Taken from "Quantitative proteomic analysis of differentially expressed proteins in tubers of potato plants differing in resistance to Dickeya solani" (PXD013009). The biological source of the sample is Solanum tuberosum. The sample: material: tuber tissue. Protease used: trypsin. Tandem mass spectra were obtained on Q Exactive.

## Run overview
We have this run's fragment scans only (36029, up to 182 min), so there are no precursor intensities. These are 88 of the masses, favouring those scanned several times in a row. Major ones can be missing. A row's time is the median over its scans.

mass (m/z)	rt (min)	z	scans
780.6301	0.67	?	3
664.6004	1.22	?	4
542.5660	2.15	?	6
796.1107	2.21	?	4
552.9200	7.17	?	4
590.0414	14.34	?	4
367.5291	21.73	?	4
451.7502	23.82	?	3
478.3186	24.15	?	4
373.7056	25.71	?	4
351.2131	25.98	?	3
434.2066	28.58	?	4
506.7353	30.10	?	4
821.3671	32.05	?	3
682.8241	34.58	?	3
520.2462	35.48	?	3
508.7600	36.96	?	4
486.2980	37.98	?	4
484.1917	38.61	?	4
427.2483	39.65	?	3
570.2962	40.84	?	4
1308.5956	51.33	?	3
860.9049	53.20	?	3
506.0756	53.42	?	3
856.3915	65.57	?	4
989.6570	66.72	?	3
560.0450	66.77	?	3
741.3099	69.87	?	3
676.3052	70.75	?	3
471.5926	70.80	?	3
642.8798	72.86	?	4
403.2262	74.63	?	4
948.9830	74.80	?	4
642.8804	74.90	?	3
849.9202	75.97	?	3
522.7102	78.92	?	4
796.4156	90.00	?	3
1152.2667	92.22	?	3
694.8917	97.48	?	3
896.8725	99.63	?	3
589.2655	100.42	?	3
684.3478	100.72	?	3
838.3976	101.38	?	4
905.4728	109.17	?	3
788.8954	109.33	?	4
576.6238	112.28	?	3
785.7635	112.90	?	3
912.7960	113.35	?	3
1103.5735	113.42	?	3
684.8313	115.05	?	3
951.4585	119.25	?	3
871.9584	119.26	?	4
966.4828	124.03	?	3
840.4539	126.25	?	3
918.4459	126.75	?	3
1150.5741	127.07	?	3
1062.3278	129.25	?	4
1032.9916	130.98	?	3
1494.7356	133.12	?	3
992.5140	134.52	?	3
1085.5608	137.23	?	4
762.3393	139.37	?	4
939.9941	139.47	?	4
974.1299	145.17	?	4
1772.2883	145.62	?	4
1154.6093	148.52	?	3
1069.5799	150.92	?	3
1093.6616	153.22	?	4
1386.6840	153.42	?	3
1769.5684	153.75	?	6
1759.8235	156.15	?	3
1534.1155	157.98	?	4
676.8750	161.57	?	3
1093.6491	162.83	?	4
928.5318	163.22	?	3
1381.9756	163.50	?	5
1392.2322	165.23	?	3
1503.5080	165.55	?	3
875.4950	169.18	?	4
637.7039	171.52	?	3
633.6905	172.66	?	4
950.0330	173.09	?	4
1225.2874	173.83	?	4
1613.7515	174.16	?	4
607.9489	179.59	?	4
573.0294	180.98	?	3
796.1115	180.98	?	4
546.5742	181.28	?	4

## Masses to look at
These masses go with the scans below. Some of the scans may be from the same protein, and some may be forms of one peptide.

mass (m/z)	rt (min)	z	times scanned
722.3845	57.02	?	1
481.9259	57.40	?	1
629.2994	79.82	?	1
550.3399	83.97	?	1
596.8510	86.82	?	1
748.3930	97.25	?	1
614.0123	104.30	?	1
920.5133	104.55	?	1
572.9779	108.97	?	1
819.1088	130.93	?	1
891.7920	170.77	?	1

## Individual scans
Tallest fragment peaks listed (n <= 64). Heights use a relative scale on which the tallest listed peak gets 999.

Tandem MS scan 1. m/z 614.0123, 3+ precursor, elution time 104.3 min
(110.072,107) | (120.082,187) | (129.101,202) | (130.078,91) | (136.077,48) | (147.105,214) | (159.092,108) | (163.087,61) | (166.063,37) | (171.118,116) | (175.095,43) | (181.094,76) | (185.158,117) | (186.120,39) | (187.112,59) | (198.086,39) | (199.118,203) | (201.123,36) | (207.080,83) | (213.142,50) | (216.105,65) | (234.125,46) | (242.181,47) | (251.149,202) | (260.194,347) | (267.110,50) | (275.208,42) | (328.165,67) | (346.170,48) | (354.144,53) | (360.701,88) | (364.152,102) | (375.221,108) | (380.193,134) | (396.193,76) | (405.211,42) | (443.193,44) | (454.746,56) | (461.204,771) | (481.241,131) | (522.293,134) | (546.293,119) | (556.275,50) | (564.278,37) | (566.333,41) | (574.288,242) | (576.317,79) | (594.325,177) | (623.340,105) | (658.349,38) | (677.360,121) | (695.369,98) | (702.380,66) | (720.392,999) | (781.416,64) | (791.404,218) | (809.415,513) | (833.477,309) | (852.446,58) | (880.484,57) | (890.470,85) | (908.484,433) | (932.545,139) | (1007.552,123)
Possible peptides:
- LHETLTNVVIPTFDIK, probability 0.99
Peak labels:
m/z 110.072: H immonium
m/z 120.082: F immonium
m/z 129.101: y1-H2O
m/z 251.149: b2
m/z 260.194: y2
m/z 267.110: internal HE
m/z 360.701: y6²⁺
m/z 364.152: internal TFD
m/z 375.221: y3
m/z 380.193: b3
m/z 405.211: b7²⁺
m/z 454.746: b8²⁺
m/z 461.204: internal PTFD
m/z 481.241: b4
m/z 522.293: y4
m/z 566.333: a5
m/z 574.288: internal PTFDI
m/z 576.317: b5-H2O
m/z 594.325: b5
m/z 623.340: y5
m/z 677.360: b6-H2O
m/z 695.369: b6
m/z 702.380: y6-H2O
m/z 720.392: y6
m/z 781.416: a7
m/z 791.404: b7-H2O
m/z 809.415: b7
m/z 833.477: y7
m/z 880.484: a8
m/z 890.470: b8-H2O
m/z 908.484: b8
m/z 932.545: y8
m/z 1007.552: b9

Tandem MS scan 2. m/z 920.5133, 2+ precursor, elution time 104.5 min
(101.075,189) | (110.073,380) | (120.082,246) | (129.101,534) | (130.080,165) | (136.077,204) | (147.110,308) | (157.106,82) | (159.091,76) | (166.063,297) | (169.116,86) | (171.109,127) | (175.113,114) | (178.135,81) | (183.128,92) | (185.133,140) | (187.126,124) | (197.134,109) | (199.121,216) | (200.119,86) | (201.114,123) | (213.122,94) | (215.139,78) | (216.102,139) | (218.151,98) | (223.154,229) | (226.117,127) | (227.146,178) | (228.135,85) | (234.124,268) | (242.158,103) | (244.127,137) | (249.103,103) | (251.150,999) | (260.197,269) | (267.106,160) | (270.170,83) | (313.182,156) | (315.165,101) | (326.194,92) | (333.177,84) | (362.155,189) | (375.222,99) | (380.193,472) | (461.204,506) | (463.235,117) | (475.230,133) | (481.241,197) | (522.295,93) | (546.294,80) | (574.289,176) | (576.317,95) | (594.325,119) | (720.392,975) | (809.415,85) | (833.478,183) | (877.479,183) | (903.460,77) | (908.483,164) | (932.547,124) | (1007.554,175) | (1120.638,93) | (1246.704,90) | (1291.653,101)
The same neutral mass as scan 1, at another charge and at about the same time. Shared peaks include scan 1's b8, b9, y2, y3, y4, y6, y7 and y8.
Possible peptides:
- LHETLTNVVIPTFDIK, probability 0.99
Peak labels:
m/z 110.073: H immonium
m/z 120.082: F immonium
m/z 129.101: y1-H2O
m/z 215.139: internal TL
m/z 223.154: a2
m/z 251.150: b2
m/z 260.197: y2
m/z 315.165: internal TNV
m/z 375.222: y3
m/z 380.193: b3
m/z 461.204: internal PTFD
m/z 463.235: b4-H2O
m/z 481.241: b4
m/z 522.295: y4
m/z 574.289: internal PTFDI
m/z 576.317: b5-H2O
m/z 594.325: b5
m/z 720.392: y6
m/z 809.415: b7
m/z 833.478: y7
m/z 908.483: b8
m/z 932.547: y8
m/z 1007.554: b9
m/z 1120.638: b10
m/z 1246.704: y11

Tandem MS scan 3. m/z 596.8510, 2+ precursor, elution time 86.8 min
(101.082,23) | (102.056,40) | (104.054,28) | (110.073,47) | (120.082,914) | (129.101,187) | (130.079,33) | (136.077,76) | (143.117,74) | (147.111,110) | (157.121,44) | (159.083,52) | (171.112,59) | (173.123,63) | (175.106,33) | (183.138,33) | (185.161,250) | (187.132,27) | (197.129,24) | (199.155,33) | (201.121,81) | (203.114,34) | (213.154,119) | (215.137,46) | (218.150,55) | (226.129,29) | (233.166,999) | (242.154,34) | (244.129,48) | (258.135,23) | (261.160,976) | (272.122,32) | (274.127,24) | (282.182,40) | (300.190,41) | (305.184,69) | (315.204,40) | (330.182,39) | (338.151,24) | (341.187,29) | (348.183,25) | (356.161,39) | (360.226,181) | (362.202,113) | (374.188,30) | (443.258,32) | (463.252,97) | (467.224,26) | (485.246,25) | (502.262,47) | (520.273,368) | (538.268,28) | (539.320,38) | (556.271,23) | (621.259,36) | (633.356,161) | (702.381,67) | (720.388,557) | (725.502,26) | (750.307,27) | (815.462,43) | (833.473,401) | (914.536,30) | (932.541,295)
Possible peptides:
- FLVISIGTGSAK, probability 0.99
Peak labels:
m/z 120.082: F immonium
m/z 129.101: y1-H2O
m/z 143.117: internal IG-CO
m/z 147.111: y1
m/z 171.112: internal IG
m/z 201.121: y2-NH3
m/z 218.150: y2
m/z 233.166: a2
m/z 261.160: b2
m/z 282.182: internal VIS-H2O
m/z 300.190: internal VIS
m/z 305.184: y3
m/z 360.226: b3
m/z 362.202: y4
m/z 463.252: y5
m/z 502.262: y6-H2O
m/z 520.273: y6
m/z 633.356: y7
m/z 702.381: y8-H2O
m/z 720.388: y8
m/z 815.462: y9-H2O
m/z 833.473: y9
m/z 914.536: y10-H2O
m/z 932.541: y10

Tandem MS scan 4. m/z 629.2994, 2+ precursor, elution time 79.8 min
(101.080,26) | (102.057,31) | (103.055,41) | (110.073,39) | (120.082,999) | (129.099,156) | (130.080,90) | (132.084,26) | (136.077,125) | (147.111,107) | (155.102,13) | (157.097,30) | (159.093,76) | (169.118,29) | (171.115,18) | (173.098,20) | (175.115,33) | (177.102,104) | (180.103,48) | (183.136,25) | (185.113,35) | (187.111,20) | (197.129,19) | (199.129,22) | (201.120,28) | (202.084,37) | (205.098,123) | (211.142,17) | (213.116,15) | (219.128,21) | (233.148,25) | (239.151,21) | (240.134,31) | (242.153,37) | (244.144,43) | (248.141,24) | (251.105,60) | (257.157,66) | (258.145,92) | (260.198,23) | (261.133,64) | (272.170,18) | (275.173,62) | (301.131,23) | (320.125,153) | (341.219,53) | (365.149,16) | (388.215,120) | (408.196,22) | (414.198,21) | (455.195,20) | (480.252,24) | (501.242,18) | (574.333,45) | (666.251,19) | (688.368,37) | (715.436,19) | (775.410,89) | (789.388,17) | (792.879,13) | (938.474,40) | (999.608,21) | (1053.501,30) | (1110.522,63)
Possible peptides:
- FGDYSNWLQK, probability 0.99
Peak labels:
m/z 120.082: F immonium
m/z 136.077: Y immonium
m/z 147.111: y1
m/z 159.093: W immonium
m/z 177.102: a2
m/z 202.084: internal SN
m/z 205.098: b2
m/z 251.105: internal YS
m/z 258.145: y2-NH3
m/z 275.173: y2
m/z 301.131: internal NW
m/z 320.125: b3
m/z 365.149: internal YSN
m/z 388.215: y6²⁺
m/z 501.242: internal SNWL
m/z 574.333: y4
m/z 666.251: b6-H2O
m/z 688.368: y5
m/z 775.410: y6
m/z 938.474: y7
m/z 1053.501: y8
m/z 1110.522: y9

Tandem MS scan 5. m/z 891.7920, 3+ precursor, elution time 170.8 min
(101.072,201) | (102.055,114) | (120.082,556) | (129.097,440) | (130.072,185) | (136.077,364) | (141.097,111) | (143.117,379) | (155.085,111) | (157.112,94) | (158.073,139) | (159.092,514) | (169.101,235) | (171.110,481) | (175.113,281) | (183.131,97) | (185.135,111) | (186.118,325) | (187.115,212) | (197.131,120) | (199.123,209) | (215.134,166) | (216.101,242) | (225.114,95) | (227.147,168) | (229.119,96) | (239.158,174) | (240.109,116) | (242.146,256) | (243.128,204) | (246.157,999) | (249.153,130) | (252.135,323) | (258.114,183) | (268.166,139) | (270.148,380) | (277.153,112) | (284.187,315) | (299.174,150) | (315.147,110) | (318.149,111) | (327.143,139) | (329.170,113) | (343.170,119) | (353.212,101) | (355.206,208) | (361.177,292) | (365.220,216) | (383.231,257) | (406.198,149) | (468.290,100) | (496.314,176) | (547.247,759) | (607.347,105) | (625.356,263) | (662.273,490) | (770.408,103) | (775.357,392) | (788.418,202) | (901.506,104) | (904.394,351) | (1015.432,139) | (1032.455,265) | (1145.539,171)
Possible peptides:
- GIIPATILEYLESQLQELDGEDAR, probability 0.90
Peak labels:
m/z 101.072: Q immonium
m/z 102.055: E immonium
m/z 136.077: Y immonium
m/z 143.117: a2
m/z 171.110: b2
m/z 246.157: y2
m/z 343.170: y3-H2O
m/z 361.177: y3
m/z 383.231: internal IPAT
m/z 406.198: internal LEY
m/z 496.314: internal PATIL
m/z 547.247: y5
m/z 625.356: internal PATILE
m/z 662.273: y6
m/z 775.357: y7
m/z 904.394: y8
m/z 1015.432: y9-NH3
m/z 1032.455: y9
m/z 1145.539: y10

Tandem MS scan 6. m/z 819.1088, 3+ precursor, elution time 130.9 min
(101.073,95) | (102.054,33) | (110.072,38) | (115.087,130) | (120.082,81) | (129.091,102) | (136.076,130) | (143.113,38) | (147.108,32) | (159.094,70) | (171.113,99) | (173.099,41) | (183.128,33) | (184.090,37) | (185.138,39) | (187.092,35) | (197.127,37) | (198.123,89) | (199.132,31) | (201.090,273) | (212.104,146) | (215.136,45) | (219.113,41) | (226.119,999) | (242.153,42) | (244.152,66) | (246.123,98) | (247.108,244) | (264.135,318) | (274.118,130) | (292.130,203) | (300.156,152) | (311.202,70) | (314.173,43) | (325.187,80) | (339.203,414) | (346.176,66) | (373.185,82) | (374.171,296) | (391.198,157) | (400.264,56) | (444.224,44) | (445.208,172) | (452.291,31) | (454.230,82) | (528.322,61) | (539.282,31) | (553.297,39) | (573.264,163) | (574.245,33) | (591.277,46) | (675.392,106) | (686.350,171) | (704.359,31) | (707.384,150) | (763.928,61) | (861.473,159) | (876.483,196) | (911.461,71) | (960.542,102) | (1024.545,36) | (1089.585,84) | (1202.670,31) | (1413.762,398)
Possible peptides:
- QYVAEIPQIPNLEVWFQRPK, probability 0.99
Peak labels:
m/z 101.073: a1
m/z 102.054: E immonium
m/z 120.082: F immonium
m/z 136.076: Y immonium
m/z 159.094: W immonium
m/z 171.113: internal VA
m/z 198.123: internal PQ-CO
m/z 212.104: internal PN
m/z 226.119: internal PQ
m/z 264.135: a2
m/z 274.118: b2-H2O
m/z 292.130: b2
m/z 300.156: internal VAE
m/z 314.173: internal AEI
m/z 325.187: internal IPN
m/z 339.203: internal IPQ
m/z 373.185: b3-H2O
m/z 374.171: b3-NH3
m/z 391.198: b3
m/z 400.264: y3
m/z 444.224: b4-H2O
m/z 445.208: b4-NH3
m/z 454.230: internal PNLE
m/z 528.322: y4
m/z 553.297: internal PNLEV
m/z 573.264: b5-H2O
m/z 574.245: b5-NH3
m/z 591.277: b5
m/z 675.392: y5
m/z 686.350: b6-H2O
m/z 704.359: b6
m/z 707.384: y11²⁺
m/z 763.928: y12²⁺
m/z 861.473: y6
m/z 876.483: y14²⁺
m/z 911.461: b8-H2O
m/z 960.542: y7
m/z 1024.545: b9-H2O
m/z 1089.585: y8
m/z 1202.670: y9
m/z 1413.762: y11

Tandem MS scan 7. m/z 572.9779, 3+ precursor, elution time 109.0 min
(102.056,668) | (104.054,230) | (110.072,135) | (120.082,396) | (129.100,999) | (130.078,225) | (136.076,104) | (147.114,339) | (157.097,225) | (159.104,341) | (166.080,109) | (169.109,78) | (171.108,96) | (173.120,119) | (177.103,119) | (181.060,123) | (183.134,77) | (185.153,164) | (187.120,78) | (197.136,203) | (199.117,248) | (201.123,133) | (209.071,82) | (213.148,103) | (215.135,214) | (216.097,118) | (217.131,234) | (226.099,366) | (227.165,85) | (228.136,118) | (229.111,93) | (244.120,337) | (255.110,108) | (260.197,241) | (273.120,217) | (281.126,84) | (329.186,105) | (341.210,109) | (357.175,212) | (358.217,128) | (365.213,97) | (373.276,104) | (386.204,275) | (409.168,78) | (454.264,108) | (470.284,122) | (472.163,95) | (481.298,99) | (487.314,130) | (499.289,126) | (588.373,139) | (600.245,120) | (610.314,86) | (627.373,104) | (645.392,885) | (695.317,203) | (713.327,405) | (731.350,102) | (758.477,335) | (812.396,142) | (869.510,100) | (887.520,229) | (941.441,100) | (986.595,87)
Possible peptides:
- ENMDKLVEIGTNLLK, probability 0.99
Peak labels:
m/z 102.056: a1
m/z 104.054: M immonium
m/z 147.114: y1
m/z 216.097: a2
m/z 255.110: internal GTN-H2O
m/z 260.197: y2
m/z 273.120: internal GTN
m/z 373.276: y3
m/z 386.204: internal IGTN
m/z 487.314: y4
m/z 588.373: y5
m/z 600.245: b5-H2O
m/z 627.373: y6-H2O
m/z 645.392: y6
m/z 713.327: b6-H2O
m/z 731.350: b6
m/z 758.477: y7
m/z 812.396: b7-H2O
m/z 869.510: y8-H2O
m/z 887.520: y8
m/z 941.441: b8-H2O
m/z 986.595: y9

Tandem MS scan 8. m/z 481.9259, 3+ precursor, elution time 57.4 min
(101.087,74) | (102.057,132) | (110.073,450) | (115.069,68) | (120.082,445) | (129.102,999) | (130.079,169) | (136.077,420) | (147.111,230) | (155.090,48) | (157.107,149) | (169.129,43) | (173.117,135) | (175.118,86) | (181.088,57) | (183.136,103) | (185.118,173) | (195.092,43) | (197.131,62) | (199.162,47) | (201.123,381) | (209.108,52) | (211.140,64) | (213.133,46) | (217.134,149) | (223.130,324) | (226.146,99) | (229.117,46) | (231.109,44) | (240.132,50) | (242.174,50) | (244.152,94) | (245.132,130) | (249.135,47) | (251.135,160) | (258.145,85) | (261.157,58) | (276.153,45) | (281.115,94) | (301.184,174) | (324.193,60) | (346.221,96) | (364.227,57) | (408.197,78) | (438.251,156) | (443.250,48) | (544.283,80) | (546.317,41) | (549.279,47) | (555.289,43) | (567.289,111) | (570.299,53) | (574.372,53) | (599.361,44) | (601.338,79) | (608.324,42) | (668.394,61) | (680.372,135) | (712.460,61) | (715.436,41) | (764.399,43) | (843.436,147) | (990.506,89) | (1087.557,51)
Possible peptides:
- DIKPFYLEHGPK, probability 0.99
Peak labels:
m/z 110.073: H immonium
m/z 120.082: F immonium
m/z 129.102: y1-H2O
m/z 136.077: Y immonium
m/z 147.111: y1
m/z 201.123: a2
m/z 229.117: b2
m/z 301.184: y3
m/z 438.251: y4
m/z 544.283: y9²⁺
m/z 549.279: y5-H2O
m/z 567.289: y5
m/z 601.338: b5
m/z 608.324: y10²⁺
m/z 680.372: y6
m/z 764.399: b6
m/z 843.436: y7
m/z 990.506: y8
m/z 1087.557: y9

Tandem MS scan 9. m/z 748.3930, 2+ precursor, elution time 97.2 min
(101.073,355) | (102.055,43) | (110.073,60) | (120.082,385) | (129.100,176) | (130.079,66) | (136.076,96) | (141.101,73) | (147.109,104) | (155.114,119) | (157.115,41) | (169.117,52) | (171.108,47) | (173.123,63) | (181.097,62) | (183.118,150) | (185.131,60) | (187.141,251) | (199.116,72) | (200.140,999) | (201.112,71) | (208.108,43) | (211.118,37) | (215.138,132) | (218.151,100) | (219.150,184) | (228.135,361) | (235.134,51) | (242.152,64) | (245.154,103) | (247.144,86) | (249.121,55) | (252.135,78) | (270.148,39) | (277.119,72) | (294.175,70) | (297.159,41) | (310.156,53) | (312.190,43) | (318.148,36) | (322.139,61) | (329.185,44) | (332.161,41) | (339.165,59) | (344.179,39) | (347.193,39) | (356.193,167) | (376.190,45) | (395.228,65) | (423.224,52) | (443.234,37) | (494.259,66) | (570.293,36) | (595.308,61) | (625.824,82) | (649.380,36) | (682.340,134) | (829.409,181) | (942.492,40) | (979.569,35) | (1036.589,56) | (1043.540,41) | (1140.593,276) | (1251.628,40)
Possible peptides:
- NIQPTIFSTFEAK, probability 0.99
Peak labels:
m/z 102.055: E immonium
m/z 120.082: F immonium
m/z 200.140: a2
m/z 215.138: internal TI
m/z 218.151: y2
m/z 228.135: b2
m/z 242.152: internal IQ
m/z 249.121: internal TF
m/z 277.119: internal FE
m/z 312.190: internal PTI
m/z 329.185: y3-H2O
m/z 339.165: b3-NH3
m/z 347.193: y3
m/z 356.193: b3
m/z 494.259: y4
m/z 595.308: y5
m/z 625.824: y11-H2O²⁺
m/z 682.340: y6
m/z 829.409: y7
m/z 942.492: y8
m/z 1043.540: y9
m/z 1140.593: y10
m/z 1251.628: y11-NH3

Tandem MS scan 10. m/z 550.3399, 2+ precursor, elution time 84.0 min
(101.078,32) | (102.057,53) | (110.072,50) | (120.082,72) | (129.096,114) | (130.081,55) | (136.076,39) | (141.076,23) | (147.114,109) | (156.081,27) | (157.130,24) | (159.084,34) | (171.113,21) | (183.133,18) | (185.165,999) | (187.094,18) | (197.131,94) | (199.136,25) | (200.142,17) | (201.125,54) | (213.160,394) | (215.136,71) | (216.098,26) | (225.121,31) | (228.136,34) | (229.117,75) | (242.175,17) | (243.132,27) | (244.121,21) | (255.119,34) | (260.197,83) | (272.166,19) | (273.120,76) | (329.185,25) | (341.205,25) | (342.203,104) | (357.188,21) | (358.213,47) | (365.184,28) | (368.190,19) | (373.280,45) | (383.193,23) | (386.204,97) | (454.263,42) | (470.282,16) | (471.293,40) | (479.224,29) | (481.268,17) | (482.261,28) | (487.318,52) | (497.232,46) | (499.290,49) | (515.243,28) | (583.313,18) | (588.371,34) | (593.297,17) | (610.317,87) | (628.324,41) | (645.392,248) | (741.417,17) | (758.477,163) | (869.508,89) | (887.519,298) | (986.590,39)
Against scan 7, this peptide measures about 617.25 Da lighter. Shared peaks include scan 7's y2, y3, y4, y5, y6, y7, y8 and y9.
Possible peptides:
- LVEIGTNLLK, probability 0.99
Peak labels:
m/z 147.114: y1
m/z 171.113: internal IG
m/z 185.165: a2
m/z 201.125: internal VE-CO
m/z 213.160: b2
m/z 216.098: internal TN
m/z 225.121: internal EI-H2O
m/z 228.136: internal NL
m/z 229.117: internal VE
m/z 243.132: internal EI
m/z 260.197: y2
m/z 273.120: internal GTN
m/z 329.185: internal TNL
m/z 342.203: b3
m/z 373.280: y3
m/z 386.204: internal IGTN
m/z 487.318: y4
m/z 588.371: y5
m/z 645.392: y6
m/z 758.477: y7
m/z 869.508: y8-H2O
m/z 887.519: y8
m/z 986.590: y9

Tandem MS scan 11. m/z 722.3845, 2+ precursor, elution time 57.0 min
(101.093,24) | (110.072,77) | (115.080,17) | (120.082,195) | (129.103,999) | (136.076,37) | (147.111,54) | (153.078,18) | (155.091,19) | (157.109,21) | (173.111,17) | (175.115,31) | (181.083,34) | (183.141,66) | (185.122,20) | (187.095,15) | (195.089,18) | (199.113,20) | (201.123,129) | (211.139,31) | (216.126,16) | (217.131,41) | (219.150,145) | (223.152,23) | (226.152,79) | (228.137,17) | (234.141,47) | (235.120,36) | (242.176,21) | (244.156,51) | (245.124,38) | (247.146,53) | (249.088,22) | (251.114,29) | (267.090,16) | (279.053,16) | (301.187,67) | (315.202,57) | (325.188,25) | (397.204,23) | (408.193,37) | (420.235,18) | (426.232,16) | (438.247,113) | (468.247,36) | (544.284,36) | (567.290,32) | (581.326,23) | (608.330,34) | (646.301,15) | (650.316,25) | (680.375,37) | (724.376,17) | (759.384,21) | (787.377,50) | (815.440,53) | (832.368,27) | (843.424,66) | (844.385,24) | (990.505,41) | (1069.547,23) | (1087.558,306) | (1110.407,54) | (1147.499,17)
Same neutral mass as scan 8, in a different charge state and at about the same time. Recurring here: that scan's y3, y4, y5, y6, y8, y9, y9²⁺ and y10²⁺.
Possible peptides:
- DIKPFYLEHGPK, probability 0.99
Peak labels:
m/z 110.072: H immonium
m/z 120.082: F immonium
m/z 129.103: y1-H2O
m/z 136.076: Y immonium
m/z 147.111: y1
m/z 201.123: a2
m/z 301.187: y3
m/z 408.193: internal PFY
m/z 420.235: y4-H2O
m/z 438.247: y4
m/z 544.284: y9²⁺
m/z 567.290: y5
m/z 608.330: y10²⁺
m/z 650.316: internal PFYLE
m/z 680.375: y6
m/z 787.377: internal PFYLEH
m/z 990.505: y8
m/z 1069.547: y9-H2O
m/z 1087.558: y9

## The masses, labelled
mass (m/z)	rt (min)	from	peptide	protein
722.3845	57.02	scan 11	DIKPFYLEHGPK	Patatin (A0ABQ7V5Y2)
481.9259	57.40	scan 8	DIKPFYLEHGPK	Patatin (A0ABQ7V5Y2)
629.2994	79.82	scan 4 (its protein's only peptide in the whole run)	FGDYSNWLQK	Senescence-associated protein (A0ABQ7U6U5) (rests on one peptide)
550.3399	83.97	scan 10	LVEIGTNLLK	Patatin (A0ABQ7V5Y2)
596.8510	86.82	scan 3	FLVISIGTGSAK	Patatin (A0ABQ7V5Y2)
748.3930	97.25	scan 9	NIQPTIFSTFEAK	Patatin (A0ABQ7V5Y2)
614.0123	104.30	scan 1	LHETLTNVVIPTFDIK	Patatin (A0ABQ7V5Y2)
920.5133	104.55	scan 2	LHETLTNVVIPTFDIK	Patatin (A0ABQ7V5Y2)
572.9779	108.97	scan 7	ENMDKLVEIGTNLLK	Patatin (A0ABQ7V5Y2)
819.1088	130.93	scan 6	QYVAEIPQIPNLEVWFQRPK	ATP phosphoribosyltransferase (M1CBT8)
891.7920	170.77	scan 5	GIIPATILEYLESQLQELDGEDAR	a variant or close relative of Patatin (A0ABQ7V5Y2)

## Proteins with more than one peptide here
- Scans 1, 2, 3, 5, 7, 8, 9, 10 and 11: 7 peptides of Patatin (KY290_022656, A0ABQ7V5Y2) or of its close relatives.